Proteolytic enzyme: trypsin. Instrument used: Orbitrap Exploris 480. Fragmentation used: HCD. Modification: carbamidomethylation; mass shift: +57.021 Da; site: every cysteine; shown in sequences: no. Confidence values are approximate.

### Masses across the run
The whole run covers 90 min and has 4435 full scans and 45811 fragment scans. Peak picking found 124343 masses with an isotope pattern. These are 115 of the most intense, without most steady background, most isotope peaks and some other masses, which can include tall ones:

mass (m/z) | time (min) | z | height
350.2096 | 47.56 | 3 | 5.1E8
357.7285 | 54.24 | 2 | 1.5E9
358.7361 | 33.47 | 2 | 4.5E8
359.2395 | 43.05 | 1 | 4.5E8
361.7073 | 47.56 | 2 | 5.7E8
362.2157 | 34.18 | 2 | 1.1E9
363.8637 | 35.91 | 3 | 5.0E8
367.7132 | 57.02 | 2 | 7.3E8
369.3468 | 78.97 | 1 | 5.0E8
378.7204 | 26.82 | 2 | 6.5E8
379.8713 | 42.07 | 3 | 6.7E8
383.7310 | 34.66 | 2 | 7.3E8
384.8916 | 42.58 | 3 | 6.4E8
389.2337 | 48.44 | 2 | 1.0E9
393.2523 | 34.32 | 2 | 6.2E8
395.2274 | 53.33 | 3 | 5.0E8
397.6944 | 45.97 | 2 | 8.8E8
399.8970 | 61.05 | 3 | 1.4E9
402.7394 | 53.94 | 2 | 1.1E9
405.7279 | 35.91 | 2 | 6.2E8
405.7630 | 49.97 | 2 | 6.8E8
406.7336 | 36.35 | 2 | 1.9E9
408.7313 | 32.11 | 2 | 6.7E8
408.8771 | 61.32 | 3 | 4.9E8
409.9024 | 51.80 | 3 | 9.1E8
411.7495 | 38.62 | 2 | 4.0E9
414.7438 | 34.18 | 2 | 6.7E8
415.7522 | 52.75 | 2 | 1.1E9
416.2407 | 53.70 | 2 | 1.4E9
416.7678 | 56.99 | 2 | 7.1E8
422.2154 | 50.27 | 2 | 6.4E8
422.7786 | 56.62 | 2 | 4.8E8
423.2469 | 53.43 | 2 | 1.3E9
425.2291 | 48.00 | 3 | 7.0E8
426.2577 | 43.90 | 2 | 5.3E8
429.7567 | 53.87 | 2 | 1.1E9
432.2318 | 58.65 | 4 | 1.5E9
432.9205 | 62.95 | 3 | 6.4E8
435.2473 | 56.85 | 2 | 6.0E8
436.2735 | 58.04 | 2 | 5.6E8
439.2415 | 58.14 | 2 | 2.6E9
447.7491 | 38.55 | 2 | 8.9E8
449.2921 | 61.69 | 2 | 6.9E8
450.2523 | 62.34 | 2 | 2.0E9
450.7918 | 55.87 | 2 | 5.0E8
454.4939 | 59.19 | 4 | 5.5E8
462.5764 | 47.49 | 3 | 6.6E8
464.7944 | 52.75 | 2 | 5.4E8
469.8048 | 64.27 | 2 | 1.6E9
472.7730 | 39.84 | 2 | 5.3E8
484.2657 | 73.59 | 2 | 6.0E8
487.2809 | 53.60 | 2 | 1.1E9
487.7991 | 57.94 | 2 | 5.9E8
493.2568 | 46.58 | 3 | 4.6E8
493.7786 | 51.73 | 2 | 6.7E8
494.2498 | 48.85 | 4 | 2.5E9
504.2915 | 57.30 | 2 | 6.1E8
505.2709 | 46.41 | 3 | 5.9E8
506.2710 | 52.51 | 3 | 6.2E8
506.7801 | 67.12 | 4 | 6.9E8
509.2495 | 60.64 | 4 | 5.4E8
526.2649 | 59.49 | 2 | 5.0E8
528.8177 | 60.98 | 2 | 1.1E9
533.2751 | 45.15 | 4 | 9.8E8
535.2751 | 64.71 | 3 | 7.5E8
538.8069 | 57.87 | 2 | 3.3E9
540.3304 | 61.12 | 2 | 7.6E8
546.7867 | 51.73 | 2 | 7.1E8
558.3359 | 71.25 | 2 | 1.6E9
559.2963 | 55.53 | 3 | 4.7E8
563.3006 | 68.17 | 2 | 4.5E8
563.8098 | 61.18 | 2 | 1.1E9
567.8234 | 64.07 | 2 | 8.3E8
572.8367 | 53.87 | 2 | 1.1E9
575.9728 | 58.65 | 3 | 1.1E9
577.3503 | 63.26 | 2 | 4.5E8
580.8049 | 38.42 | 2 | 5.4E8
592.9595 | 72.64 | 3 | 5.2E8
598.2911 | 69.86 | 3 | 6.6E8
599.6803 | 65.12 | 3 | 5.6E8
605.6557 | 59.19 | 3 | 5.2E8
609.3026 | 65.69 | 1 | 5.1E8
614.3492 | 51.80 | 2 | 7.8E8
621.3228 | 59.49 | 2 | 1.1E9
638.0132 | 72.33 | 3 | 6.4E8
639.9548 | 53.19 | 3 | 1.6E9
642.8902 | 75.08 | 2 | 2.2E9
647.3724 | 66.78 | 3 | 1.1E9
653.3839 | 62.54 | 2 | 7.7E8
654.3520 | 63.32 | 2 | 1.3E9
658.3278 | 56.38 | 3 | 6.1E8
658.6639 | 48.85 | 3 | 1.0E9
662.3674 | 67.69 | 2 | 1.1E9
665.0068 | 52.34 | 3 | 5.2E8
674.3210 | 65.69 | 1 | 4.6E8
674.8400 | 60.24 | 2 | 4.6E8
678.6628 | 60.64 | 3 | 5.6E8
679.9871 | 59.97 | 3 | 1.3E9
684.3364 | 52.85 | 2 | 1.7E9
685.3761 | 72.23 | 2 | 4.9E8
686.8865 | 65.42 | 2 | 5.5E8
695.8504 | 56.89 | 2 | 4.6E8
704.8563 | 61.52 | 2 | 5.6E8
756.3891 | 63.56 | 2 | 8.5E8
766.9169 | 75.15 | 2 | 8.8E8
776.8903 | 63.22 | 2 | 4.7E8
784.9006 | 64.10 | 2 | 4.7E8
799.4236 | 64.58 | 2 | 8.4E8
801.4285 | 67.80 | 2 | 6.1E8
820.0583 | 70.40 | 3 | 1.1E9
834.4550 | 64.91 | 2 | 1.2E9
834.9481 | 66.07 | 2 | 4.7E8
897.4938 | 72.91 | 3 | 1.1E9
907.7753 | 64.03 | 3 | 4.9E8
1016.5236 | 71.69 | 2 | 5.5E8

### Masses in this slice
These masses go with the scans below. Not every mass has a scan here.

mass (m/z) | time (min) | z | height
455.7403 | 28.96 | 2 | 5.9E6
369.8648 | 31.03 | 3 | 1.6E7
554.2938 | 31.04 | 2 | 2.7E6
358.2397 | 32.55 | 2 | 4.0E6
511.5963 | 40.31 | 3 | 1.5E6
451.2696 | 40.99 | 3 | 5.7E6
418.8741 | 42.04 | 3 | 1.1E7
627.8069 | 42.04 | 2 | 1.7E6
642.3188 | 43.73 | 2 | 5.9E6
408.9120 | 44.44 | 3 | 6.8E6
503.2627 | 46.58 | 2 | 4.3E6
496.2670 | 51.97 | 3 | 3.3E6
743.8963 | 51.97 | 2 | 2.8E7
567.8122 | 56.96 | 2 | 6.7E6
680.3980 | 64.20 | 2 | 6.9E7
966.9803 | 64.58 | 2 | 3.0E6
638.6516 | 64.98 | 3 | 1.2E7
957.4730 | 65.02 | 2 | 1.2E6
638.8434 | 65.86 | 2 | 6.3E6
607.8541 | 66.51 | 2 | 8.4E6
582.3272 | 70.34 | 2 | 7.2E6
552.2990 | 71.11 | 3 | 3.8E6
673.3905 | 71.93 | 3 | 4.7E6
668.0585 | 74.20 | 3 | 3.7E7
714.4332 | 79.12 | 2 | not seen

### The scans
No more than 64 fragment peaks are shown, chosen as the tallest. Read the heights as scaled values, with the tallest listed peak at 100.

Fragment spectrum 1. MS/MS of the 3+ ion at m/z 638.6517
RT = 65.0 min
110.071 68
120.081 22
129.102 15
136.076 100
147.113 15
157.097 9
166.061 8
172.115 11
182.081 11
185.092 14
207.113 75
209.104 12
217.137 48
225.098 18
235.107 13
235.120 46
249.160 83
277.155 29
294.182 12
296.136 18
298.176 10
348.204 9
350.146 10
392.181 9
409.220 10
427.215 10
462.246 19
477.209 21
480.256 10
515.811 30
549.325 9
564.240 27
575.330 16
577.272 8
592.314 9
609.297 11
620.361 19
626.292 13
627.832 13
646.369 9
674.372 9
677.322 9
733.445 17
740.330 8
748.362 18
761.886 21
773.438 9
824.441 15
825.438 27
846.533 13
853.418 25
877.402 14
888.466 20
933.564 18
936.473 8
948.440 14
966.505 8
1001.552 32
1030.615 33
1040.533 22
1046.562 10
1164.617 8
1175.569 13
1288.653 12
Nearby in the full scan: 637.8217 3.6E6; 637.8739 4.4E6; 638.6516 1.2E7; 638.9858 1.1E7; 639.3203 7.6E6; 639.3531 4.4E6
Putative peptide: IYDPHINIAEAISHASY
Match confidence: 99%
Annotation:
110.071 68 H immonium
120.081 22 n/a
129.102 15 n/a
136.076 100 Y immonium
147.113 15 n/a
157.097 9 n/a
166.061 8 n/a
172.115 11 n/a
182.081 11 y1+
185.092 14 n/a
207.113 75 n/a
209.104 12 n/a
217.137 48 n/a
225.098 18 n/a
235.107 13 n/a
235.120 46 n/a
249.160 83 a2+
277.155 29 b2+
294.182 12 n/a
296.136 18 SHA internal
298.176 10 n/a
348.204 9 PHI internal
350.146 10 DPH internal
392.181 9 b3+
409.220 10 AISH internal
427.215 10 b7++
462.246 19 PHIN internal
477.209 21 y4+
480.256 10 n/a
515.811 30 n/a
549.325 9 n/a
564.240 27 y5+
575.330 16 PHINI internal
577.272 8 n/a
592.314 9 n/a
609.297 11 n/a
620.361 19 n/a
626.292 13 b5+
627.832 13 n/a
646.369 9 PHINIA internal
674.372 9 n/a
677.322 9 y6+
733.445 17 n/a
740.330 8 n/a
748.362 18 y7+
761.886 21 y14++
773.438 9 n/a
824.441 15 n/a
825.438 27 n/a
846.533 13 n/a
853.418 25 b7+
877.402 14 y8+
888.466 20 n/a
933.564 18 n/a
936.473 8 n/a
948.440 14 y9+
966.505 8 b8+
1001.552 32 n/a
1030.615 33 n/a
1040.533 22 n/a
1046.562 10 n/a
1164.617 8 n/a
1175.569 13 y11+
1288.653 12 y12+

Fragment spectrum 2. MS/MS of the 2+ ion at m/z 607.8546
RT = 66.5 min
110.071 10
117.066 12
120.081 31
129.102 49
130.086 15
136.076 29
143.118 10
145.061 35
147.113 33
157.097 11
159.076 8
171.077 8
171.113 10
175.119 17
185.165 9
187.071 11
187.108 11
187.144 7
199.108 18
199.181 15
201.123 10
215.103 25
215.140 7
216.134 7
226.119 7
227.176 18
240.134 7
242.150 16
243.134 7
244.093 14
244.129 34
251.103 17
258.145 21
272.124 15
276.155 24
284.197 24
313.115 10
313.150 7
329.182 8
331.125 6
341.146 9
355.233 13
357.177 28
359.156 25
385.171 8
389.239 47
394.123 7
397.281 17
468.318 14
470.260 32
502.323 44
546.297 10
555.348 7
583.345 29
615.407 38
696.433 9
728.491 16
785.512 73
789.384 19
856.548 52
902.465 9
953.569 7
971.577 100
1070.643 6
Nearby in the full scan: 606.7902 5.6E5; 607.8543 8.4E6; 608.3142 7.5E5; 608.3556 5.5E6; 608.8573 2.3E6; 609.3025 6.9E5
Putative peptide: SGVDAGLLLLEK
Match confidence: 99%
Annotation:
110.071 10 n/a
117.066 12 a2+
120.081 31 n/a
129.102 49 y1-H2O+
130.086 15 y1-NH3+
136.076 29 n/a
143.118 10 GL-CO internal
145.061 35 b2+
147.113 33 y1+
157.097 11 GV internal
159.076 8 DA-CO internal
171.077 8 n/a
171.113 10 GL internal
175.119 17 n/a
185.165 9 n/a
187.071 11 DA internal
187.108 11 VD-CO internal
187.144 7 n/a
199.108 18 n/a
199.181 15 LL-CO internal
201.123 10 n/a
215.103 25 VD internal
215.140 7 LE-CO internal
216.134 7 a3+
226.119 7 b3-H2O+
227.176 18 LL internal
240.134 7 n/a
242.150 16 AGL internal
243.134 7 LE internal
244.093 14 DAG internal
244.129 34 b3+
251.103 17 n/a
258.145 21 y2-H2O+
272.124 15 GVD internal
276.155 24 y2+
284.197 24 GLL internal
313.115 10 n/a
313.150 7 n/a
329.182 8 n/a
331.125 6 n/a
341.146 9 b4-H2O+
355.233 13 AGLL internal
357.177 28 DAGL internal
359.156 25 b4+
385.171 8 n/a
389.239 47 y3+
394.123 7 n/a
397.281 17 GLLL internal
468.318 14 n/a
470.260 32 n/a
502.323 44 y4+
546.297 10 n/a
555.348 7 n/a
583.345 29 n/a
615.407 38 y5+
696.433 9 n/a
728.491 16 y6+
785.512 73 y7+
789.384 19 n/a
856.548 52 y8+
902.465 9 n/a
953.569 7 y9-H2O+
971.577 100 y9+
1070.643 6 y10+

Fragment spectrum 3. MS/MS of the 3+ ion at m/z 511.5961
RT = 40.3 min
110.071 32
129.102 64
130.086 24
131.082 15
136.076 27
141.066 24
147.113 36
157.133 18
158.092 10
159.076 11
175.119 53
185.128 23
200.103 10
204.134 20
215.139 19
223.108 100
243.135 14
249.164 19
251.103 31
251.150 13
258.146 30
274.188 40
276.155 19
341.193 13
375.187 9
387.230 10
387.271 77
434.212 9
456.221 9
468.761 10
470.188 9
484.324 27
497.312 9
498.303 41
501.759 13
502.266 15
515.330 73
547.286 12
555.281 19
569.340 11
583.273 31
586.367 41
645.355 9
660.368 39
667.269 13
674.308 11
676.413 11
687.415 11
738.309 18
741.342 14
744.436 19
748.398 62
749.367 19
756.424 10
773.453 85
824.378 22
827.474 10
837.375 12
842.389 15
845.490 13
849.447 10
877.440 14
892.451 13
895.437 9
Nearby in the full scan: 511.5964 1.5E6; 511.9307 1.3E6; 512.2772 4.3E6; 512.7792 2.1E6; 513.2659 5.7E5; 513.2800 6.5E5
Putative peptide: no confident match

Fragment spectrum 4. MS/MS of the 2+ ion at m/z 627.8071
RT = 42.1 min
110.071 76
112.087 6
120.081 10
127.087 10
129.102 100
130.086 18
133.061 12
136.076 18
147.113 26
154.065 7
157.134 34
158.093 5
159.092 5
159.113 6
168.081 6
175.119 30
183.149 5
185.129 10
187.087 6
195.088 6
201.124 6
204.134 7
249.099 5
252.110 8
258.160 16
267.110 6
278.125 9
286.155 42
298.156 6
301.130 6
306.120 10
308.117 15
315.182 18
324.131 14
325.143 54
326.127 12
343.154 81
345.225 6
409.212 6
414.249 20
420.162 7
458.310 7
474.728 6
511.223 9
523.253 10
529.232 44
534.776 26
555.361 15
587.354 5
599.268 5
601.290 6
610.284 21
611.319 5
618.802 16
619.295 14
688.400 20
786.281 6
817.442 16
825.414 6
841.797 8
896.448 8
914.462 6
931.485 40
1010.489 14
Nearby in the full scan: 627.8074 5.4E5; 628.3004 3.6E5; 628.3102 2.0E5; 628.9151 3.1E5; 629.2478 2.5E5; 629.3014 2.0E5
Putative peptide: EGHNETEILGR
Match confidence: 99%
Annotation:
110.071 76 H immonium
112.087 6 R-NH3 immonium
120.081 10 n/a
127.087 10 n/a
129.102 100 n/a
130.086 18 n/a
133.061 12 n/a
136.076 18 n/a
147.113 26 n/a
154.065 7 n/a
157.134 34 n/a
158.093 5 y1-NH3+
159.092 5 n/a
159.113 6 n/a
168.081 6 n/a
175.119 30 y1+
183.149 5 n/a
185.129 10 n/a
187.087 6 n/a
195.088 6 n/a
201.124 6 n/a
204.134 7 n/a
249.099 5 n/a
252.110 8 n/a
258.160 16 n/a
267.110 6 n/a
278.125 9 n/a
286.155 42 n/a
298.156 6 n/a
301.130 6 n/a
306.120 10 b3-H2O+
308.117 15 n/a
315.182 18 n/a
324.131 14 b3+
325.143 54 n/a
326.127 12 n/a
343.154 81 n/a
345.225 6 y3+
409.212 6 n/a
414.249 20 n/a
420.162 7 b4-H2O+
458.310 7 y4+
474.728 6 n/a
511.223 9 n/a
523.253 10 n/a
529.232 44 n/a
534.776 26 y9++
555.361 15 n/a
587.354 5 y5+
599.268 5 n/a
601.290 6 n/a
610.284 21 n/a
611.319 5 n/a
618.802 16 p-H2O++
619.295 14 p-NH3++
688.400 20 y6+
786.281 6 n/a
817.442 16 y7+
825.414 6 n/a
841.797 8 n/a
896.448 8 n/a
914.462 6 y8-NH3+
931.485 40 y8+
1010.489 14 n/a

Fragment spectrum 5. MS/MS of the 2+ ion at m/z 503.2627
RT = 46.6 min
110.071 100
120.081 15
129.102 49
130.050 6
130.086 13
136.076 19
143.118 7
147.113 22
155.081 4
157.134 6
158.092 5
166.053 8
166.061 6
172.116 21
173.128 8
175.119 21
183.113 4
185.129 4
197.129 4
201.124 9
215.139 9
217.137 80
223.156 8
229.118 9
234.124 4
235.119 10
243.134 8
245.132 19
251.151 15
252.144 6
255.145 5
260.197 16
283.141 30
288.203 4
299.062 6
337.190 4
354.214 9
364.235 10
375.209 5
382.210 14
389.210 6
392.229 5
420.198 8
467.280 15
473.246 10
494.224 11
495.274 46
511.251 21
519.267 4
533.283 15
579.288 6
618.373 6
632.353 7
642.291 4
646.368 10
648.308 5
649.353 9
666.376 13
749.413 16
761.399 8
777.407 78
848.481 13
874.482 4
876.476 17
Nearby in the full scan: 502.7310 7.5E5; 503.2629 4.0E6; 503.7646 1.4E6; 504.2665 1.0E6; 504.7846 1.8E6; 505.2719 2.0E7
Putative peptide: MLDLLMNR
Match confidence: 85%
Annotation:
110.071 100 n/a
120.081 15 n/a
129.102 49 n/a
130.050 6 n/a
130.086 13 n/a
136.076 19 n/a
143.118 7 n/a
147.113 22 n/a
155.081 4 n/a
157.134 6 n/a
158.092 5 y1-NH3+
166.053 8 n/a
166.061 6 n/a
172.116 21 n/a
173.128 8 n/a
175.119 21 y1+
183.113 4 n/a
185.129 4 n/a
197.129 4 n/a
201.124 9 n/a
215.139 9 n/a
217.137 80 a2+
223.156 8 n/a
229.118 9 n/a
234.124 4 n/a
235.119 10 n/a
243.134 8 n/a
245.132 19 b2+
251.151 15 n/a
252.144 6 n/a
255.145 5 n/a
260.197 16 n/a
283.141 30 n/a
288.203 4 n/a
299.062 6 n/a
337.190 4 n/a
354.214 9 n/a
364.235 10 n/a
375.209 5 n/a
382.210 14 n/a
389.210 6 n/a
392.229 5 n/a
420.198 8 y3+
467.280 15 n/a
473.246 10 b4+
494.224 11 n/a
495.274 46 n/a
511.251 21 n/a
519.267 4 n/a
533.283 15 y4+
579.288 6 n/a
618.373 6 n/a
632.353 7 n/a
642.291 4 n/a
646.368 10 y5+
648.308 5 n/a
649.353 9 n/a
666.376 13 n/a
749.413 16 n/a
761.399 8 y6+
777.407 78 n/a
848.481 13 n/a
874.482 4 y7+
876.476 17 n/a

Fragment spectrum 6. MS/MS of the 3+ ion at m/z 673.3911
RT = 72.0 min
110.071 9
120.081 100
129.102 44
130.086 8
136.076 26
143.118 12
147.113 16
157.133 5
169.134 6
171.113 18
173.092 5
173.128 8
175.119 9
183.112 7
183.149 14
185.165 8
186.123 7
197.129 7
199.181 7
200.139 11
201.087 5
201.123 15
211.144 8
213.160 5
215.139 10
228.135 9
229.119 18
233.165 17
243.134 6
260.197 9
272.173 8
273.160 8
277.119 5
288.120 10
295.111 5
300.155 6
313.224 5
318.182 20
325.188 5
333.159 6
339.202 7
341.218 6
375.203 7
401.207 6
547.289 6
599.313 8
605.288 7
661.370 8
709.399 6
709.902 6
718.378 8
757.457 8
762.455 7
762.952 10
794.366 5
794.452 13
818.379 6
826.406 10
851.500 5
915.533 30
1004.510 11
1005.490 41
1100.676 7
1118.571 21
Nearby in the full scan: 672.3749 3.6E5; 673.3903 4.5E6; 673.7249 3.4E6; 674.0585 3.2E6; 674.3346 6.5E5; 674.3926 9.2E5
Putative peptide: IGFIGLGIM[Oxidation]GKPMSLNLLK
Match confidence: 90%
Annotation:
110.071 9 n/a
120.081 100 F immonium
129.102 44 y1-H2O+
130.086 8 y1-NH3+
136.076 26 n/a
143.118 12 a2+
147.113 16 y1+
157.133 5 n/a
169.134 6 n/a
171.113 18 b2+
173.092 5 n/a
173.128 8 n/a
175.119 9 n/a
183.112 7 n/a
183.149 14 n/a
185.165 8 n/a
186.123 7 n/a
197.129 7 n/a
199.181 7 n/a
200.139 11 n/a
201.087 5 n/a
201.123 15 n/a
211.144 8 n/a
213.160 5 n/a
215.139 10 n/a
228.135 9 GLG internal
229.119 18 n/a
233.165 17 n/a
243.134 6 n/a
260.197 9 y2+
272.173 8 n/a
273.160 8 n/a
277.119 5 n/a
288.120 10 n/a
295.111 5 n/a
300.155 6 n/a
313.224 5 n/a
318.182 20 b3+
325.188 5 n/a
333.159 6 M[Oxidation]GK internal
339.202 7 n/a
341.218 6 LNL internal
375.203 7 GFIG internal
401.207 6 n/a
547.289 6 n/a
599.313 8 n/a
605.288 7 n/a
661.370 8 n/a
709.399 6 y13++
709.902 6 y13++ 13C
718.378 8 n/a
757.457 8 n/a
762.455 7 y15-CH4SO++
762.952 10 y15-CH4SO++ 13C
794.366 5 n/a
794.452 13 y15++
818.379 6 n/a
826.406 10 n/a
851.500 5 n/a
915.533 30 y8+
1004.510 11 n/a
1005.490 41 n/a
1100.676 7 n/a
1118.571 21 n/a

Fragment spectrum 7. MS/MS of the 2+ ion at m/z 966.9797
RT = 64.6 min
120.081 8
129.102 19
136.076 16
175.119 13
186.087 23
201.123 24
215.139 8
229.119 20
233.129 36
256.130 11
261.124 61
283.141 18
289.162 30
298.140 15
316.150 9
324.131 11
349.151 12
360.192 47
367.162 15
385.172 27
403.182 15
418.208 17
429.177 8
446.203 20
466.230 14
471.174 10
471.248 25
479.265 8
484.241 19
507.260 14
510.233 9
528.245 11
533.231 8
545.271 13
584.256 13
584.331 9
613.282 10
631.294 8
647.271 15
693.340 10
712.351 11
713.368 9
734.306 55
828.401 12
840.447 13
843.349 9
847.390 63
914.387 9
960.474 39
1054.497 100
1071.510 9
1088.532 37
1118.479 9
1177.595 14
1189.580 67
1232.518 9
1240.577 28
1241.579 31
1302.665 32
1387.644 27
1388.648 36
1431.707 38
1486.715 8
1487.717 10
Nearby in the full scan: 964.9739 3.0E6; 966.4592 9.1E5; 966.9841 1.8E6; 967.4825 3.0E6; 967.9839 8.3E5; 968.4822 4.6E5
Putative peptide: EVSSVELTQILSNEDNR
Match confidence: 98%
Annotation:
120.081 8 n/a
129.102 19 n/a
136.076 16 n/a
175.119 13 y1+
186.087 23 n/a
201.123 24 a2+
215.139 8 LT internal
229.119 20 b2+
233.129 36 n/a
256.130 11 n/a
261.124 61 n/a
283.141 18 n/a
289.162 30 y2+
298.140 15 b3-H2O+
316.150 9 b3+
324.131 11 n/a
349.151 12 n/a
360.192 47 n/a
367.162 15 n/a
385.172 27 b4-H2O+
403.182 15 b4+
418.208 17 n/a
429.177 8 n/a
446.203 20 n/a
466.230 14 n/a
471.174 10 n/a
471.248 25 n/a
479.265 8 n/a
484.241 19 b5-H2O+
507.260 14 n/a
510.233 9 n/a
528.245 11 n/a
533.231 8 y4+
545.271 13 n/a
584.256 13 n/a
584.331 9 n/a
613.282 10 b6-H2O+
631.294 8 b6+
647.271 15 y5+
693.340 10 n/a
712.351 11 n/a
713.368 9 n/a
734.306 55 y6+
828.401 12 n/a
840.447 13 n/a
843.349 9 n/a
847.390 63 y7+
914.387 9 n/a
960.474 39 y8+
1054.497 100 n/a
1071.510 9 y9-NH3+
1088.532 37 y9+
1118.479 9 n/a
1177.595 14 n/a
1189.580 67 y10+
1232.518 9 n/a
1240.577 28 n/a
1241.579 31 n/a
1302.665 32 y11+
1387.644 27 n/a
1388.648 36 n/a
1431.707 38 y12+
1486.715 8 n/a
1487.717 10 n/a

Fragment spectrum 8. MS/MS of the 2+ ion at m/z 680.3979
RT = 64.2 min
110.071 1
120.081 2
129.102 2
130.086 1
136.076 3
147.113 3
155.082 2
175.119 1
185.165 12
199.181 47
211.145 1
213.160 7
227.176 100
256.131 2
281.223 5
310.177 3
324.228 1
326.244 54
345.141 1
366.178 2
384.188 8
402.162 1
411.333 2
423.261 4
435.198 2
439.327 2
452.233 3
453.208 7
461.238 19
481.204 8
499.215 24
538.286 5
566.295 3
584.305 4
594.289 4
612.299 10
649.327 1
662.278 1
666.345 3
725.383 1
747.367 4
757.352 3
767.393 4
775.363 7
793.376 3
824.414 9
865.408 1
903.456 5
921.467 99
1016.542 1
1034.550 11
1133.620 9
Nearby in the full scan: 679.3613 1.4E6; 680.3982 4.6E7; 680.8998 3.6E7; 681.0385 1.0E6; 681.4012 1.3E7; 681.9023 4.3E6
Putative peptide: LIVIPGTQDIYK
Match confidence: 99%
Annotation:
110.071 1 n/a
120.081 2 n/a
129.102 2 y1-H2O+
130.086 1 y1-NH3+
136.076 3 Y immonium
147.113 3 y1+
155.082 2 PG internal
175.119 1 n/a
185.165 12 IV-CO internal
199.181 47 a2+
211.145 1 IP internal
213.160 7 IV internal
227.176 100 b2+
256.131 2 PGT internal
281.223 5 n/a
310.177 3 y2+
324.228 1 n/a
326.244 54 b3+
345.141 1 TQD internal
366.178 2 n/a
384.188 8 PGTQ internal
402.162 1 GTQD internal
411.333 2 a4+
423.261 4 y3+
435.198 2 n/a
439.327 2 b4+
452.233 3 y8-H2O++
453.208 7 n/a
461.238 19 y8++
481.204 8 n/a
499.215 24 PGTQD internal
538.286 5 y4+
566.295 3 n/a
584.305 4 n/a
594.289 4 n/a
612.299 10 PGTQDI internal
649.327 1 n/a
662.278 1 n/a
666.345 3 y5+
725.383 1 n/a
747.367 4 n/a
757.352 3 n/a
767.393 4 y6+
775.363 7 n/a
793.376 3 n/a
824.414 9 y7+
865.408 1 n/a
903.456 5 y8-H2O+
921.467 99 y8+
1016.542 1 y9-H2O+
1034.550 11 y9+
1133.620 9 y10+

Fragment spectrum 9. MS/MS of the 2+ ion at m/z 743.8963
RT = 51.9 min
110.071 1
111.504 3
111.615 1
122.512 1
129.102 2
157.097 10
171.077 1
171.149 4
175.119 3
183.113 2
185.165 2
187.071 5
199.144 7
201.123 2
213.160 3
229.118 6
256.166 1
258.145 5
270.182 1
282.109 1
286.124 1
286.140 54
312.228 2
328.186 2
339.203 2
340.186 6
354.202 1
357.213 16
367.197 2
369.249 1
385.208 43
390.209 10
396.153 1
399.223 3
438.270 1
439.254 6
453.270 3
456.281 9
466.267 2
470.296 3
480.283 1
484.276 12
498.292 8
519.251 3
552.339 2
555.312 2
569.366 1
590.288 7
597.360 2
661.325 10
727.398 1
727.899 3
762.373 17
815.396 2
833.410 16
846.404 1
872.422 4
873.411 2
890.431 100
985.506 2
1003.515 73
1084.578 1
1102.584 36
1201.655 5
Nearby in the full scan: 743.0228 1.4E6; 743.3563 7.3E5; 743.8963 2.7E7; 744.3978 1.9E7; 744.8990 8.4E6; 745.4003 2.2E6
Putative peptide: VGEVVIGATAAEGGTR
Match confidence: 99%
Annotation:
110.071 1 n/a
111.504 3 n/a
111.615 1 n/a
122.512 1 n/a
129.102 2 a2+
157.097 10 b2+
171.077 1 n/a
171.149 4 VV-CO internal
175.119 3 y1+
183.113 2 n/a
185.165 2 VI-CO internal
187.071 5 GE internal
199.144 7 VV internal
201.123 2 EV-CO internal
213.160 3 VI internal
229.118 6 EV internal
256.166 1 n/a
258.145 5 a3+
270.182 1 VIG internal
282.109 1 n/a
286.124 1 n/a
286.140 54 b3+
312.228 2 VVI internal
328.186 2 EVV internal
339.203 2 n/a
340.186 6 n/a
354.202 1 n/a
357.213 16 a4+
367.197 2 b4-H2O+
369.249 1 VVIG internal
385.208 43 b4+
390.209 10 y4+
396.153 1 n/a
399.223 3 n/a
438.270 1 n/a
439.254 6 n/a
453.270 3 n/a
456.281 9 a5+
466.267 2 b5-H2O+
470.296 3 n/a
480.283 1 n/a
484.276 12 b5+
498.292 8 n/a
519.251 3 y5+
552.339 2 n/a
555.312 2 n/a
569.366 1 a6+
590.288 7 y6+
597.360 2 b6+
661.325 10 y7+
727.398 1 n/a
727.899 3 n/a
762.373 17 y8+
815.396 2 y9-H2O+
833.410 16 y9+
846.404 1 n/a
872.422 4 y10-H2O+
873.411 2 y10-NH3+
890.431 100 y10+
985.506 2 y11-H2O+
1003.515 73 y11+
1084.578 1 y12-H2O+
1102.584 36 y12+
1201.655 5 y13+

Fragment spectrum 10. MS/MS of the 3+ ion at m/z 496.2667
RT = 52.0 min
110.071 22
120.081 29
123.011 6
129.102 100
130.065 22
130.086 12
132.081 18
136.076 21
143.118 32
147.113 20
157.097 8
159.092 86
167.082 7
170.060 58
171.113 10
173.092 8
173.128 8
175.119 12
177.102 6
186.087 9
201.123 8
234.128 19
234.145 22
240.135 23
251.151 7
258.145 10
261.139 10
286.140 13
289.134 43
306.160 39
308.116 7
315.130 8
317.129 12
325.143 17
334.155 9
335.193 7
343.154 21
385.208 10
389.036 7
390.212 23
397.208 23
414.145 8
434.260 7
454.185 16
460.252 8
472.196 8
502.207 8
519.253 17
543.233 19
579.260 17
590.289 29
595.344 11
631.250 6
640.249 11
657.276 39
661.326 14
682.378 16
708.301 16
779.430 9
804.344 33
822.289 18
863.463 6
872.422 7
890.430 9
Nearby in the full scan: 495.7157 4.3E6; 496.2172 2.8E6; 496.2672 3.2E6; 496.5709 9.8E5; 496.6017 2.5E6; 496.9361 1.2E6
Same neutral mass as scan 9, at another charge and at about the same time. Shared peaks include that scan's b3+, b4+, y1+, y4+, y5+, y6+, y7+ and y10+.
Putative peptide: VGEVVIGATAAEGGTR
Match confidence: 99%
Annotation:
110.071 22 n/a
120.081 29 n/a
123.011 6 n/a
129.102 100 a2+
130.065 22 n/a
130.086 12 n/a
132.081 18 n/a
136.076 21 n/a
143.118 32 n/a
147.113 20 n/a
157.097 8 b2+
159.092 86 n/a
167.082 7 n/a
170.060 58 n/a
171.113 10 n/a
173.092 8 n/a
173.128 8 n/a
175.119 12 y1+
177.102 6 n/a
186.087 9 n/a
201.123 8 n/a
234.128 19 n/a
234.145 22 n/a
240.135 23 n/a
251.151 7 n/a
258.145 10 a3+
261.139 10 n/a
286.140 13 b3+
289.134 43 n/a
306.160 39 n/a
308.116 7 n/a
315.130 8 AEGG internal
317.129 12 n/a
325.143 17 n/a
334.155 9 n/a
335.193 7 n/a
343.154 21 n/a
385.208 10 b4+
389.036 7 n/a
390.212 23 y4+
397.208 23 n/a
414.145 8 n/a
434.260 7 n/a
454.185 16 n/a
460.252 8 n/a
472.196 8 n/a
502.207 8 n/a
519.253 17 y5+
543.233 19 n/a
579.260 17 n/a
590.289 29 y6+
595.344 11 n/a
631.250 6 n/a
640.249 11 n/a
657.276 39 n/a
661.326 14 y7+
682.378 16 n/a
708.301 16 n/a
779.430 9 n/a
804.344 33 n/a
822.289 18 n/a
863.463 6 n/a
872.422 7 y10-H2O+
890.430 9 y10+

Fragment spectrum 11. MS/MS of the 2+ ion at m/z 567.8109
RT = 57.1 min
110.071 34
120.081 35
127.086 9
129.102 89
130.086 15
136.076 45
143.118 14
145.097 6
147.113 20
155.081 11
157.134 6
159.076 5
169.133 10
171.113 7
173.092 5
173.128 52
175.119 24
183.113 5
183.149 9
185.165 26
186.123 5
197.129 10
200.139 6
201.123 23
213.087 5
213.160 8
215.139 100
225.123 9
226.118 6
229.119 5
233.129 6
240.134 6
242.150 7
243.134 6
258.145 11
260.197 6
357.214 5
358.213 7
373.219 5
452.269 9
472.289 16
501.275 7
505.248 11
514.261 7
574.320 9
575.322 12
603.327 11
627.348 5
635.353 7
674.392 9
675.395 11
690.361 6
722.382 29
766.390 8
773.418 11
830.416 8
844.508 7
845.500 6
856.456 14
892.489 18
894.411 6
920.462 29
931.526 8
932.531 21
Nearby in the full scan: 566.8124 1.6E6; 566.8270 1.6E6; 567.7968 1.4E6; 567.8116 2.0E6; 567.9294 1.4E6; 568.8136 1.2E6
Putative peptide: ELGISYPTVR
Match confidence: 98%
Annotation:
110.071 34 n/a
120.081 35 n/a
127.086 9 n/a
129.102 89 n/a
130.086 15 n/a
136.076 45 Y immonium
143.118 14 n/a
145.097 6 n/a
147.113 20 n/a
155.081 11 n/a
157.134 6 n/a
159.076 5 n/a
169.133 10 n/a
171.113 7 n/a
173.092 5 n/a
173.128 52 n/a
175.119 24 y1+
183.113 5 n/a
183.149 9 n/a
185.165 26 n/a
186.123 5 n/a
197.129 10 n/a
200.139 6 n/a
201.123 23 n/a
213.087 5 n/a
213.160 8 n/a
215.139 100 a2+
225.123 9 b2-H2O+
226.118 6 n/a
229.119 5 n/a
233.129 6 n/a
240.134 6 GIS-H2O internal
242.150 7 n/a
243.134 6 b2+
258.145 11 GIS internal
260.197 6 n/a
357.214 5 n/a
358.213 7 y3-NH3+
373.219 5 n/a
452.269 9 n/a
472.289 16 y4+
501.275 7 n/a
505.248 11 n/a
514.261 7 n/a
574.320 9 n/a
575.322 12 n/a
603.327 11 n/a
627.348 5 n/a
635.353 7 y5+
674.392 9 n/a
675.395 11 n/a
690.361 6 n/a
722.382 29 y6+
766.390 8 n/a
773.418 11 n/a
830.416 8 n/a
844.508 7 n/a
845.500 6 n/a
856.456 14 n/a
892.489 18 y8+
894.411 6 n/a
920.462 29 n/a
931.526 8 n/a
932.531 21 n/a

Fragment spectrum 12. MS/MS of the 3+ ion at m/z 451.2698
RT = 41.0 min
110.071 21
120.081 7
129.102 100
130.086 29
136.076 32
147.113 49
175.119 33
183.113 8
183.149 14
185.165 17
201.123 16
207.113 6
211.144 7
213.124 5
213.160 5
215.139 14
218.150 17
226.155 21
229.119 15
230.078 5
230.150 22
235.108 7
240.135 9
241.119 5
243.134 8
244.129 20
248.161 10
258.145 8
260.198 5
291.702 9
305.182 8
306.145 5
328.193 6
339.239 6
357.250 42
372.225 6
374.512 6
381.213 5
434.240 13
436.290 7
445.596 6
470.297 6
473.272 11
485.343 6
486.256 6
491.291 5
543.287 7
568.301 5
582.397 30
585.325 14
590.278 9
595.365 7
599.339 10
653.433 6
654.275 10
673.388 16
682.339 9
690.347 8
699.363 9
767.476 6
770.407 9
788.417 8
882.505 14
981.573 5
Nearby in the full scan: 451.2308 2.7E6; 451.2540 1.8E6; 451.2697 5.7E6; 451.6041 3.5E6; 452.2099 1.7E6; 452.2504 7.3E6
Putative peptide: KELVDNAPKPIK
Match confidence: 99%
Annotation:
110.071 21 n/a
120.081 7 n/a
129.102 100 y1-H2O+
130.086 29 y1-NH3+
136.076 32 n/a
147.113 49 y1+
175.119 33 n/a
183.113 8 n/a
183.149 14 n/a
185.165 17 n/a
201.123 16 n/a
207.113 6 n/a
211.144 7 n/a
213.124 5 n/a
213.160 5 n/a
215.139 14 n/a
218.150 17 n/a
226.155 21 n/a
229.119 15 n/a
230.078 5 n/a
230.150 22 a2+
235.108 7 n/a
240.135 9 b2-H2O+
241.119 5 b2-NH3+
243.134 8 n/a
244.129 20 n/a
248.161 10 n/a
258.145 8 b2+
260.198 5 y2+
291.702 9 y5++
305.182 8 n/a
306.145 5 n/a
328.193 6 n/a
339.239 6 y3-H2O+
357.250 42 y3+
372.225 6 n/a
374.512 6 n/a
381.213 5 n/a
434.240 13 n/a
436.290 7 PKPI internal
445.596 6 p-NH3+++
470.297 6 b4+
473.272 11 n/a
485.343 6 y4+
486.256 6 n/a
491.291 5 y9++
543.287 7 n/a
568.301 5 b5-NH3+
582.397 30 y5+
585.325 14 b5+
590.278 9 n/a
595.365 7 n/a
599.339 10 n/a
653.433 6 y6+
654.275 10 n/a
673.388 16 n/a
682.339 9 b6-NH3+
690.347 8 n/a
699.363 9 b6+
767.476 6 y7+
770.407 9 b7+
788.417 8 n/a
882.505 14 y8+
981.573 5 y9+

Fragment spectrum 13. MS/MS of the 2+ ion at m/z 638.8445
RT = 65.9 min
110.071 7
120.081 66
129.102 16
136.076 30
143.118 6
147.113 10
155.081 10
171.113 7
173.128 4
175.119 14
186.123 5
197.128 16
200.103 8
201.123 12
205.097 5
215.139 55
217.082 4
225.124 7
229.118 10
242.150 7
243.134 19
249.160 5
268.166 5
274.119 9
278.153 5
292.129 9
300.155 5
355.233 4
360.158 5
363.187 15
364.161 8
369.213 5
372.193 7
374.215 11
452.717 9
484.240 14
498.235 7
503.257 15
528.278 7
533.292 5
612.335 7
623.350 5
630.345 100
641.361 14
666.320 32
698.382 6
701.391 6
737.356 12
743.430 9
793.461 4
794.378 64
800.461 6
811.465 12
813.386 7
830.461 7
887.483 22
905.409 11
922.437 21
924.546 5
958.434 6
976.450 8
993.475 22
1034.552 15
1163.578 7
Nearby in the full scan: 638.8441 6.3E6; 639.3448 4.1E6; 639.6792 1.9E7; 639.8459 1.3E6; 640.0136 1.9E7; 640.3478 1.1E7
Putative peptide: ELFGSIPGITDK
Match confidence: 99%
Annotation:
110.071 7 n/a
120.081 66 F immonium
129.102 16 y1-H2O+
136.076 30 n/a
143.118 6 n/a
147.113 10 y1+
155.081 10 n/a
171.113 7 n/a
173.128 4 n/a
175.119 14 n/a
186.123 5 n/a
197.128 16 n/a
200.103 8 n/a
201.123 12 n/a
205.097 5 n/a
215.139 55 a2+
217.082 4 n/a
225.124 7 b2-H2O+
229.118 10 n/a
242.150 7 n/a
243.134 19 b2+
249.160 5 n/a
268.166 5 IPG internal
274.119 9 FGS-H2O internal
278.153 5 n/a
292.129 9 FGS internal
300.155 5 n/a
355.233 4 n/a
360.158 5 n/a
363.187 15 y3+
364.161 8 n/a
369.213 5 PGIT internal
372.193 7 b3-H2O+
374.215 11 n/a
452.717 9 n/a
484.240 14 PGITD internal
498.235 7 n/a
503.257 15 n/a
528.278 7 n/a
533.292 5 y5+
612.335 7 y6-H2O+
623.350 5 n/a
630.345 100 y6+
641.361 14 n/a
666.320 32 n/a
698.382 6 n/a
701.391 6 n/a
737.356 12 n/a
743.430 9 y7+
793.461 4 n/a
794.378 64 n/a
800.461 6 n/a
811.465 12 n/a
813.386 7 n/a
830.461 7 y8+
887.483 22 y9+
905.409 11 n/a
922.437 21 n/a
924.546 5 n/a
958.434 6 n/a
976.450 8 n/a
993.475 22 n/a
1034.552 15 y10+
1163.578 7 n/a
Probable co-eluting peptide: IGIASQALGIAQGAYEQAR, charge 3, m/z 639.68; its peaks: 171.113 b2+ | 175.119 y1+ | 355.233 b4+ | 374.215 y3+ | 503.257 y4+ | 641.361 b7+ | 666.320 y5+ | 737.356 y6+ | 794.378 y7+ | 811.465 b9+ | 922.437 y8+ | 924.546 b10+ | 993.475 y9+ | 1163.578 y11+

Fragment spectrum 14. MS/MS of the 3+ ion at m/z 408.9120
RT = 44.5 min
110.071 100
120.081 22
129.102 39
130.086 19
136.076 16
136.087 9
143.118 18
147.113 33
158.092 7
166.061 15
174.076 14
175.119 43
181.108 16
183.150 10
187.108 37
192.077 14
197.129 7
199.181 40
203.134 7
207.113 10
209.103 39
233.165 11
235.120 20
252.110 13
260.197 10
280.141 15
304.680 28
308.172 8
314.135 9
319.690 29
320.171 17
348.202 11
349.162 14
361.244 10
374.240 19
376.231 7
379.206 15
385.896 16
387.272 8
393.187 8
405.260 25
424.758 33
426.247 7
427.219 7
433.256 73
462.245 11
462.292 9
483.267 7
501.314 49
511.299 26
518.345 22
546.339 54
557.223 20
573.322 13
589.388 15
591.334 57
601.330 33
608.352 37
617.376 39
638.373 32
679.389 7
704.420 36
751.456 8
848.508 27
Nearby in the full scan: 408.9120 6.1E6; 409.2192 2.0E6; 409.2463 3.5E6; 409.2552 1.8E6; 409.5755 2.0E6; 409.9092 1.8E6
Putative peptide: RYILAPHNLK
Match confidence: 99%
Annotation:
110.071 100 H immonium
120.081 22 n/a
129.102 39 y1-H2O+
130.086 19 y1-NH3+
136.076 16 Y immonium
136.087 9 n/a
143.118 18 n/a
147.113 33 y1+
158.092 7 n/a
166.061 15 n/a
174.076 14 n/a
175.119 43 n/a
181.108 16 n/a
183.150 10 n/a
187.108 37 n/a
192.077 14 n/a
197.129 7 n/a
199.181 40 n/a
203.134 7 n/a
207.113 10 n/a
209.103 39 n/a
233.165 11 n/a
235.120 20 PH internal
252.110 13 HN internal
260.197 10 y2+
280.141 15 n/a
304.680 28 y5++
308.172 8 n/a
314.135 9 n/a
319.690 29 n/a
320.171 17 b2+
348.202 11 n/a
349.162 14 PHN internal
361.244 10 n/a
374.240 19 y3+
376.231 7 n/a
379.206 15 n/a
385.896 16 n/a
387.272 8 n/a
393.187 8 n/a
405.260 25 a3+
424.758 33 n/a
426.247 7 b7++
427.219 7 n/a
433.256 73 b3+
462.245 11 PHNL internal
462.292 9 n/a
483.267 7 b8++
501.314 49 n/a
511.299 26 y4+
518.345 22 a4+
546.339 54 b4+
557.223 20 n/a
573.322 13 n/a
589.388 15 n/a
591.334 57 n/a
601.330 33 n/a
608.352 37 y5+
617.376 39 b5+
638.373 32 n/a
679.389 7 y6+
704.420 36 n/a
751.456 8 n/a
848.508 27 n/a

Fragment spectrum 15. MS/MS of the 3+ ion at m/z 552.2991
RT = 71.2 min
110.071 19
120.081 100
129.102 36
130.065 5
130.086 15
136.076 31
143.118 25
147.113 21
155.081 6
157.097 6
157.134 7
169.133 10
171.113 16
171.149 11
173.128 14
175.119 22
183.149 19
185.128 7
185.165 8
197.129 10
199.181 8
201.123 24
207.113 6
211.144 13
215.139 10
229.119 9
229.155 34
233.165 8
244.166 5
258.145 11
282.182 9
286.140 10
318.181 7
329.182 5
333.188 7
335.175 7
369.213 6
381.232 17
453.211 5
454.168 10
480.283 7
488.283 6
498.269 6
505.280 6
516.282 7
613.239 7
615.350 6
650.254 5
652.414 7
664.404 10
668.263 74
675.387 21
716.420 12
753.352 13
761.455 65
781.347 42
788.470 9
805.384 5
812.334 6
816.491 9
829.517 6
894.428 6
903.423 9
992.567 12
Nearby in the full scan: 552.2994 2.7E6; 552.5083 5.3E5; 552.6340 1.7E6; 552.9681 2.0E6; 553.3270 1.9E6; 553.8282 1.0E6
Putative peptide: HGDSGVDLLPLASFVK
Match confidence: 99%
Annotation:
110.071 19 H immonium
120.081 100 F immonium
129.102 36 y1-H2O+
130.065 5 n/a
130.086 15 y1-NH3+
136.076 31 n/a
143.118 25 n/a
147.113 21 y1+
155.081 6 n/a
157.097 6 GV internal
157.134 7 LA-CO internal
169.133 10 n/a
171.113 16 n/a
171.149 11 n/a
173.128 14 n/a
175.119 22 n/a
183.149 19 LP-CO internal
185.128 7 LA internal
185.165 8 n/a
197.129 10 y3++
199.181 8 n/a
201.123 24 DL-CO internal
207.113 6 n/a
211.144 13 LP internal
215.139 10 n/a
229.119 9 DL internal
229.155 34 y2-NH3+
233.165 8 n/a
244.166 5 n/a
258.145 11 n/a
282.182 9 PLA internal
286.140 10 n/a
318.181 7 n/a
329.182 5 n/a
333.188 7 n/a
335.175 7 n/a
369.213 6 PLAS internal
381.232 17 y7++
453.211 5 n/a
454.168 10 b5+
480.283 7 y4+
488.283 6 n/a
498.269 6 n/a
505.280 6 n/a
516.282 7 PLASF internal
613.239 7 n/a
615.350 6 PLASFV internal
650.254 5 b7-H2O+
652.414 7 n/a
664.404 10 y6+
668.263 74 b7+
675.387 21 n/a
716.420 12 n/a
753.352 13 a8+
761.455 65 y7+
781.347 42 b8+
788.470 9 n/a
805.384 5 n/a
812.334 6 n/a
816.491 9 n/a
829.517 6 n/a
894.428 6 b9+
903.423 9 n/a
992.567 12 n/a

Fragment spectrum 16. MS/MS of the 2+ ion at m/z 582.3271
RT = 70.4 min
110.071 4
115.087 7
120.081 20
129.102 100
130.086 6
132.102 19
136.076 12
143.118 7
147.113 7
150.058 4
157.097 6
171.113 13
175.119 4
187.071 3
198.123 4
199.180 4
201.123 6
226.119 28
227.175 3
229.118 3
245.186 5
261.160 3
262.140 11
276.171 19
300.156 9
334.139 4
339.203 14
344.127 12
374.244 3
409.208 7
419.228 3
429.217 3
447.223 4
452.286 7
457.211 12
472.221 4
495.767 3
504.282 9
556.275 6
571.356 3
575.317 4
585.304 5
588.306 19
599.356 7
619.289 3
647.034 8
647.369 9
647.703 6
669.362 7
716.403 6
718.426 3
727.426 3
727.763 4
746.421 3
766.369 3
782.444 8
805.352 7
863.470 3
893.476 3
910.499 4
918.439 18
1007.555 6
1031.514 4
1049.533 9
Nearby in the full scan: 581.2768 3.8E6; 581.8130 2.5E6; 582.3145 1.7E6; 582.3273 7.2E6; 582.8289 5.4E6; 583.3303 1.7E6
Putative peptide: GVPQILFFKD
Match confidence: 99%
Annotation:
110.071 4 n/a
115.087 7 n/a
120.081 20 F immonium
129.102 100 a2+
130.086 6 n/a
132.102 19 n/a
136.076 12 n/a
143.118 7 n/a
147.113 7 n/a
150.058 4 n/a
157.097 6 b2+
171.113 13 n/a
175.119 4 n/a
187.071 3 n/a
198.123 4 n/a
199.180 4 n/a
201.123 6 n/a
226.119 28 n/a
227.175 3 n/a
229.118 3 n/a
245.186 5 n/a
261.160 3 n/a
262.140 11 y2+
276.171 19 n/a
300.156 9 n/a
334.139 4 n/a
339.203 14 PQI internal
344.127 12 n/a
374.244 3 ILF internal
409.208 7 y3+
419.228 3 n/a
429.217 3 n/a
447.223 4 n/a
452.286 7 PQIL internal
457.211 12 n/a
472.221 4 n/a
495.767 3 y8-NH3++
504.282 9 y8++
556.275 6 y4+
571.356 3 n/a
575.317 4 n/a
585.304 5 n/a
588.306 19 n/a
599.356 7 PQILF internal
619.289 3 n/a
647.034 8 n/a
647.369 9 n/a
647.703 6 n/a
669.362 7 y5+
716.403 6 n/a
718.426 3 n/a
727.426 3 n/a
727.763 4 n/a
746.421 3 PQILFF internal
766.369 3 n/a
782.444 8 y6+
805.352 7 n/a
863.470 3 n/a
893.476 3 y7-NH3+
910.499 4 y7+
918.439 18 n/a
1007.555 6 y8+
1031.514 4 n/a
1049.533 9 n/a

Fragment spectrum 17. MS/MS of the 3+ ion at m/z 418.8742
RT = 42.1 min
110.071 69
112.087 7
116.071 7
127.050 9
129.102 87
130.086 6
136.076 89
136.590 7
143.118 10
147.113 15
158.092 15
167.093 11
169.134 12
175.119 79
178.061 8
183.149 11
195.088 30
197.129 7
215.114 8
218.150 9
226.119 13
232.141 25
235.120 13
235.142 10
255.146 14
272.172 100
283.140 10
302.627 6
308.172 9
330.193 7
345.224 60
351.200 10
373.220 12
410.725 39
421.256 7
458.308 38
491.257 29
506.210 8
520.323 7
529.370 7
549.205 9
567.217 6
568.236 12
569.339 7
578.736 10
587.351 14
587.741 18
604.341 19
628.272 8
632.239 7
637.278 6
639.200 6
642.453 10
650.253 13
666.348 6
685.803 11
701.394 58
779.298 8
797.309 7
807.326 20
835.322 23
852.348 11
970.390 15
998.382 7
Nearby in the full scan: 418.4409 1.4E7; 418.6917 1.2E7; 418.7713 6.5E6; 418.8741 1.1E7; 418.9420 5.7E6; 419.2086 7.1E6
Same neutral mass as scan 4, in a different charge state and at about the same time. Shared peaks include scan 4's y1+, y3+, y4+ and y5+.
Putative peptide: EGHNETEILGR
Match confidence: 99%
Annotation:
110.071 69 H immonium
112.087 7 R-NH3 immonium
116.071 7 n/a
127.050 9 n/a
129.102 87 n/a
130.086 6 n/a
136.076 89 n/a
136.590 7 n/a
143.118 10 n/a
147.113 15 n/a
158.092 15 y1-NH3+
167.093 11 n/a
169.134 12 n/a
175.119 79 y1+
178.061 8 n/a
183.149 11 n/a
195.088 30 n/a
197.129 7 n/a
215.114 8 y2-NH3+
218.150 9 n/a
226.119 13 n/a
232.141 25 y2+
235.120 13 n/a
235.142 10 n/a
255.146 14 n/a
272.172 100 n/a
283.140 10 n/a
302.627 6 n/a
308.172 9 n/a
330.193 7 n/a
345.224 60 y3+
351.200 10 n/a
373.220 12 n/a
410.725 39 n/a
421.256 7 n/a
458.308 38 y4+
491.257 29 n/a
506.210 8 n/a
520.323 7 n/a
529.370 7 n/a
549.205 9 b5-H2O+
567.217 6 b5+
568.236 12 n/a
569.339 7 y5-H2O+
578.736 10 n/a
587.351 14 y5+
587.741 18 n/a
604.341 19 n/a
628.272 8 n/a
632.239 7 n/a
637.278 6 n/a
639.200 6 n/a
642.453 10 n/a
650.253 13 b6-H2O+
666.348 6 n/a
685.803 11 n/a
701.394 58 n/a
779.298 8 b7-H2O+
797.309 7 b7+
807.326 20 n/a
835.322 23 n/a
852.348 11 n/a
970.390 15 n/a
998.382 7 n/a

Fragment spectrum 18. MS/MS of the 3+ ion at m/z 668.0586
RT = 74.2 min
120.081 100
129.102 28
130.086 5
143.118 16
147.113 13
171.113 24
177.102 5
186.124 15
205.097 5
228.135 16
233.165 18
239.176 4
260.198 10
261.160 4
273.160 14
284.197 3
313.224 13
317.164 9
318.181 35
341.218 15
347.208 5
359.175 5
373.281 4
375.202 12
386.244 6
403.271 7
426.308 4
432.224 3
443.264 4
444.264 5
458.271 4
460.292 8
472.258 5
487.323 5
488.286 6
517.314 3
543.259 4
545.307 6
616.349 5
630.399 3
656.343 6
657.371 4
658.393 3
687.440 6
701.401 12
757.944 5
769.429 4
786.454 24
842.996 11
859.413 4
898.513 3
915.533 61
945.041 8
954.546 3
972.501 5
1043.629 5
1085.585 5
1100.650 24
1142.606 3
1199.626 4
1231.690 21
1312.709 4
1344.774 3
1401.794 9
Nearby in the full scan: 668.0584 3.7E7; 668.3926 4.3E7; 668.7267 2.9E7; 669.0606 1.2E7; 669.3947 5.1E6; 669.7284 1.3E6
Relative to scan 6, the neutral mass is about 16.00 Da lighter. Shared peaks include scan 6's b2+, b3+, y1+, y2+ and y8+. Shifted by that mass, divided by the ion's charge: that scan's y13++ to 701.401, y15++ to 786.454.
Putative peptide: IGFIGLGIMGKPMSLNLLK
Match confidence: 99%
Annotation:
120.081 100 F immonium
129.102 28 y1-H2O+
130.086 5 y1-NH3+
143.118 16 a2+
147.113 13 y1+
171.113 24 b2+
177.102 5 GF-CO internal
186.124 15 GK internal
205.097 5 GF internal
228.135 16 LN internal
233.165 18 FI-CO internal
239.176 4 n/a
260.198 10 y2+
261.160 4 FI internal
273.160 14 n/a
284.197 3 IGL internal
313.224 13 n/a
317.164 9 MGK internal
318.181 35 b3+
341.218 15 LNL internal
347.208 5 n/a
359.175 5 GIMG internal
373.281 4 y3+
375.202 12 GFIG internal
386.244 6 n/a
403.271 7 n/a
426.308 4 n/a
432.224 3 n/a
443.264 4 n/a
444.264 5 n/a
458.271 4 y8++
460.292 8 a5+
472.258 5 n/a
487.323 5 y4+
488.286 6 b5+
517.314 3 n/a
543.259 4 PMSLN internal
545.307 6 n/a
616.349 5 y11++
630.399 3 a7+
656.343 6 PMSLNL internal
657.371 4 n/a
658.393 3 b7+
687.440 6 y6+
701.401 12 y13++
757.944 5 y14++
769.429 4 n/a
786.454 24 y15++
842.996 11 y16++
859.413 4 n/a
898.513 3 y8-NH3+
915.533 61 y8+
945.041 8 y18++
954.546 3 n/a
972.501 5 n/a
1043.629 5 y9+
1085.585 5 n/a
1100.650 24 y10+
1142.606 3 n/a
1199.626 4 n/a
1231.690 21 y11+
1312.709 4 n/a
1344.774 3 y12+
1401.794 9 y13+

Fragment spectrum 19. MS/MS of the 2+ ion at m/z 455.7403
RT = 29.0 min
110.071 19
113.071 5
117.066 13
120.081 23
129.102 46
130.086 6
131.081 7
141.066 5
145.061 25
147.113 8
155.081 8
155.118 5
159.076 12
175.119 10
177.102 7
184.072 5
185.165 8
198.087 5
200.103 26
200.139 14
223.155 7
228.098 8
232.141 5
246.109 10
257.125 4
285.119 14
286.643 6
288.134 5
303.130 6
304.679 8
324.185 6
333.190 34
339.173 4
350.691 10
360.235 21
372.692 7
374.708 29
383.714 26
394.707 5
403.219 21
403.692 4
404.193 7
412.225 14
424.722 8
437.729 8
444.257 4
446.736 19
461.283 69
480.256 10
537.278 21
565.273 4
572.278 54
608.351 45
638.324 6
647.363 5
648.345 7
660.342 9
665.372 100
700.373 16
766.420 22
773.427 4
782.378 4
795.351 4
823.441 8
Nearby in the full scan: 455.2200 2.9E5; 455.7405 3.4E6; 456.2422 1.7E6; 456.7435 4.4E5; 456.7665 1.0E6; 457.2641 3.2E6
Putative peptide: SGTGFTGRK
Match confidence: 99%
Annotation:
110.071 19 n/a
113.071 5 n/a
117.066 13 a2+
120.081 23 F immonium
129.102 46 y1-H2O+
130.086 6 y1-NH3+
131.081 7 GT-CO internal
141.066 5 GT-H2O internal
145.061 25 b2+
147.113 8 y1+
155.081 8 n/a
155.118 5 n/a
159.076 12 GT internal
175.119 10 n/a
177.102 7 n/a
184.072 5 n/a
185.165 8 n/a
198.087 5 n/a
200.103 26 n/a
200.139 14 n/a
223.155 7 n/a
228.098 8 b3-H2O+
232.141 5 n/a
246.109 10 b3+
257.125 4 n/a
285.119 14 b4-H2O+
286.643 6 n/a
288.134 5 n/a
303.130 6 b4+
304.679 8 y5++
324.185 6 y6-H2O++
333.190 34 y6++
339.173 4 n/a
350.691 10 n/a
360.235 21 y3+
372.692 7 n/a
374.708 29 y7-H2O++
383.714 26 y7++
394.707 5 n/a
403.219 21 y8-H2O++
403.692 4 n/a
404.193 7 n/a
412.225 14 y8++
424.722 8 n/a
437.729 8 n/a
444.257 4 y4-NH3+
446.736 19 p-H2O++
461.283 69 y4+
480.256 10 n/a
537.278 21 n/a
565.273 4 n/a
572.278 54 n/a
608.351 45 y5+
638.324 6 n/a
647.363 5 y6-H2O+
648.345 7 y6-NH3+
660.342 9 n/a
665.372 100 y6+
700.373 16 n/a
766.420 22 y7+
773.427 4 n/a
782.378 4 n/a
795.351 4 n/a
823.441 8 y8+

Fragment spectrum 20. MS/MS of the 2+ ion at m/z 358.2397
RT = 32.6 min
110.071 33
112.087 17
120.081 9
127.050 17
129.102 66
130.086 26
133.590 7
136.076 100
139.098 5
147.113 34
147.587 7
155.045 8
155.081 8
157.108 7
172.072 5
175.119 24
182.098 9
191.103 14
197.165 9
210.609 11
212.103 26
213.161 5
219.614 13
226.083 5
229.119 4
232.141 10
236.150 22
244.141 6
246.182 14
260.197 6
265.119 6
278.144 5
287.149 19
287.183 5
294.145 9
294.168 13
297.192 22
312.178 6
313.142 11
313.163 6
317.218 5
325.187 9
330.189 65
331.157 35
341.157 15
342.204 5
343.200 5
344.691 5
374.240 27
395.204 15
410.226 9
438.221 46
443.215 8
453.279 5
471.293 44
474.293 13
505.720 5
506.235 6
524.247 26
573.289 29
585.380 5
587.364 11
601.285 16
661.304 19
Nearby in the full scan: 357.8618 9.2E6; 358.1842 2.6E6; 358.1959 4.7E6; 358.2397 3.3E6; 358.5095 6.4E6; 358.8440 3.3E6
Putative peptide: no reliable match
Part of the spectrum fits: RHSGYPGGLK, charge 3, m/z 357.86; its peaks: 147.113 y1+ | 260.197 y2+ | 294.168 b2+ | 317.218 y3+ | 374.240 y4+ | 438.221 b4+ | 471.293 y5+ | 601.285 b5+

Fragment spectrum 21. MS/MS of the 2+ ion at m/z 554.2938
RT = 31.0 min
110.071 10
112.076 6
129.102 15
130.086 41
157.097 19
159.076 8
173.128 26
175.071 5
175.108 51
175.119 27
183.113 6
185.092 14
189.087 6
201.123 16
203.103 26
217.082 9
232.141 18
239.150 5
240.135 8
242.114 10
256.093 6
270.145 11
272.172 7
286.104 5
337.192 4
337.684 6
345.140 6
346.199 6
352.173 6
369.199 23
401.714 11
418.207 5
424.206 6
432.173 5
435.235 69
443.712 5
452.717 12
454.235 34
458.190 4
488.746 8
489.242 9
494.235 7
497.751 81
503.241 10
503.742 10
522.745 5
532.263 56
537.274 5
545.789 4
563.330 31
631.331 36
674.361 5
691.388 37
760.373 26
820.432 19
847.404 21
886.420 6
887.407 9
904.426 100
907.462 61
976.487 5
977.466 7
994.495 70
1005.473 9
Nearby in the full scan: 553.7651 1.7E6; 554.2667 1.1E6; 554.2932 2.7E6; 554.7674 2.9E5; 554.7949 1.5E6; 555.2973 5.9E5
Putative peptide: ISSEQKPYR
Match confidence: 99%
Annotation:
110.071 10 n/a
112.076 6 n/a
129.102 15 n/a
130.086 41 n/a
157.097 19 n/a
159.076 8 n/a
173.128 26 a2+
175.071 5 SS internal
175.108 51 n/a
175.119 27 y1+
183.113 6 b2-H2O+
185.092 14 n/a
189.087 6 SE-CO internal
201.123 16 b2+
203.103 26 n/a
217.082 9 SE internal
232.141 18 n/a
239.150 5 n/a
240.135 8 n/a
242.114 10 n/a
256.093 6 n/a
270.145 11 b3-H2O+
272.172 7 n/a
286.104 5 n/a
337.192 4 n/a
337.684 6 y5-NH3++
345.140 6 SEQ internal
346.199 6 y5++
352.173 6 n/a
369.199 23 n/a
401.714 11 y6-H2O++
418.207 5 y3-NH3+
424.206 6 n/a
432.173 5 SSEQ internal
435.235 69 y3+
443.712 5 n/a
452.717 12 n/a
454.235 34 y7++
458.190 4 n/a
488.746 8 y8-H2O++
489.242 9 y8-NH3++
494.235 7 n/a
497.751 81 y8++
503.241 10 n/a
503.742 10 n/a
522.745 5 n/a
532.263 56 n/a
537.274 5 n/a
545.789 4 n/a
563.330 31 y4+
631.331 36 n/a
674.361 5 y5-NH3+
691.388 37 y5+
760.373 26 n/a
820.432 19 y6+
847.404 21 n/a
886.420 6 n/a
887.407 9 n/a
904.426 100 n/a
907.462 61 y7+
976.487 5 y8-H2O+
977.466 7 y8-NH3+
994.495 70 y8+
1005.473 9 n/a

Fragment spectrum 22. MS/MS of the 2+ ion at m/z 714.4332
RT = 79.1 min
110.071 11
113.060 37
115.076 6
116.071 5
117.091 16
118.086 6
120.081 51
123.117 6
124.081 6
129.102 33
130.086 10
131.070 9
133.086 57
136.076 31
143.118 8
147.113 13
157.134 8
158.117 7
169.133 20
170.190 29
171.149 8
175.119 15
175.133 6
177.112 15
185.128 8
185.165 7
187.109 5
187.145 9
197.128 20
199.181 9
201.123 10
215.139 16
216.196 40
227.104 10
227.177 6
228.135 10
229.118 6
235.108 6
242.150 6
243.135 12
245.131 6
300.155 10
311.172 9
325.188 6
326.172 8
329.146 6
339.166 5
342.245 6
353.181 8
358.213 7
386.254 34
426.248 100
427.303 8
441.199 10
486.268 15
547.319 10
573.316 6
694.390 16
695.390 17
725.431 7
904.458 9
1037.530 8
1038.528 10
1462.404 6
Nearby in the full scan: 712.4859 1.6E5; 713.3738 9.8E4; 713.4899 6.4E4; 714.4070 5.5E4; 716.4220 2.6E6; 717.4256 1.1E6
Putative peptide: unidentified

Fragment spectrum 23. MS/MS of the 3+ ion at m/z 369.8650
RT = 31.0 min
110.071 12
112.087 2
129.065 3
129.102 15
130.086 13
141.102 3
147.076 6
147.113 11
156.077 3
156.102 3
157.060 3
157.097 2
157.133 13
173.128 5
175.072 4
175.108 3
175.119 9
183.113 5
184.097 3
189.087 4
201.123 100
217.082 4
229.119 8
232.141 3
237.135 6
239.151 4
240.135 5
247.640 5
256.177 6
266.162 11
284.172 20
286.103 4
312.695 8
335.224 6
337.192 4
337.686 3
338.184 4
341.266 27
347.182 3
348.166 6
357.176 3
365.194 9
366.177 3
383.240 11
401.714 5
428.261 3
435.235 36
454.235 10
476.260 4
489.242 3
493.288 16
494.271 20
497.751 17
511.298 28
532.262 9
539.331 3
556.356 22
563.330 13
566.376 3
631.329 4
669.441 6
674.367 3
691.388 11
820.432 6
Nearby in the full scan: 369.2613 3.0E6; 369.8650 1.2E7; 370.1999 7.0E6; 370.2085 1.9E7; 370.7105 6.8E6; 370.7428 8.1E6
The same neutral mass as scan 21, in a different charge state and at about the same time. Recurring here: scan 21's b2+, y1+, y3+, y4+, y5+, y6+, y7++ and y8++.
Putative peptide: ISSEQKPYR
Match confidence: 99%
Annotation:
110.071 12 n/a
112.087 2 R-NH3 immonium
129.065 3 n/a
129.102 15 n/a
130.086 13 n/a
141.102 3 n/a
147.076 6 n/a
147.113 11 n/a
156.077 3 n/a
156.102 3 n/a
157.060 3 n/a
157.097 2 n/a
157.133 13 n/a
173.128 5 a2+
175.072 4 n/a
175.108 3 n/a
175.119 9 y1+
183.113 5 b2-H2O+
184.097 3 n/a
189.087 4 n/a
201.123 100 b2+
217.082 4 n/a
229.119 8 n/a
232.141 3 n/a
237.135 6 n/a
239.151 4 n/a
240.135 5 n/a
247.640 5 n/a
256.177 6 n/a
266.162 11 n/a
284.172 20 n/a
286.103 4 n/a
312.695 8 n/a
335.224 6 n/a
337.192 4 n/a
337.686 3 y5-NH3++
338.184 4 y2+
341.266 27 n/a
347.182 3 n/a
348.166 6 n/a
357.176 3 n/a
365.194 9 n/a
366.177 3 n/a
383.240 11 n/a
401.714 5 y6-H2O++
428.261 3 n/a
435.235 36 y3+
454.235 10 y7++
476.260 4 n/a
489.242 3 y8-NH3++
493.288 16 n/a
494.271 20 n/a
497.751 17 y8++
511.298 28 n/a
532.262 9 n/a
539.331 3 n/a
556.356 22 n/a
563.330 13 y4+
566.376 3 n/a
631.329 4 n/a
669.441 6 n/a
674.367 3 y5-NH3+
691.388 11 y5+
820.432 6 y6+

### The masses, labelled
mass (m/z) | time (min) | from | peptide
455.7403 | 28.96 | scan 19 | SGTGFTGRK
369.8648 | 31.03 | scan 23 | ISSEQKPYR
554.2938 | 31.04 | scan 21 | ISSEQKPYR
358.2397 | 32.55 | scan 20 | not assigned
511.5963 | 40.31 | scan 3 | not assigned
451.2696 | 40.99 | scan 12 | KELVDNAPKPIK
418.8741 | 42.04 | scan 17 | EGHNETEILGR
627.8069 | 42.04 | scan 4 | EGHNETEILGR
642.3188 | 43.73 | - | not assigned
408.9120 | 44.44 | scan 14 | RYILAPHNLK
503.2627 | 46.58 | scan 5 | MLDLLMNR
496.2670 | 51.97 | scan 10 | VGEVVIGATAAEGGTR
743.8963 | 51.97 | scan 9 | VGEVVIGATAAEGGTR
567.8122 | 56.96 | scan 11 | ELGISYPTVR
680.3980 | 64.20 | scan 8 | LIVIPGTQDIYK
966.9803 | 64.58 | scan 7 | EVSSVELTQILSNEDNR
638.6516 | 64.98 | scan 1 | IYDPHINIAEAISHASY
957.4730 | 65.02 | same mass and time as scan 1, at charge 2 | IYDPHINIAEAISHASY
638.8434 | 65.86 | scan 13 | ELFGSIPGITDK
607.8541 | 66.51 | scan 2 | SGVDAGLLLLEK
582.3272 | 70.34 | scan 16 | GVPQILFFKD
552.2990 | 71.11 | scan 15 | HGDSGVDLLPLASFVK
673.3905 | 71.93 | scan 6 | IGFIGLGIM[Oxidation]GKPMSLNLLK
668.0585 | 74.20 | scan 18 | IGFIGLGIMGKPMSLNLLK
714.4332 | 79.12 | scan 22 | not assigned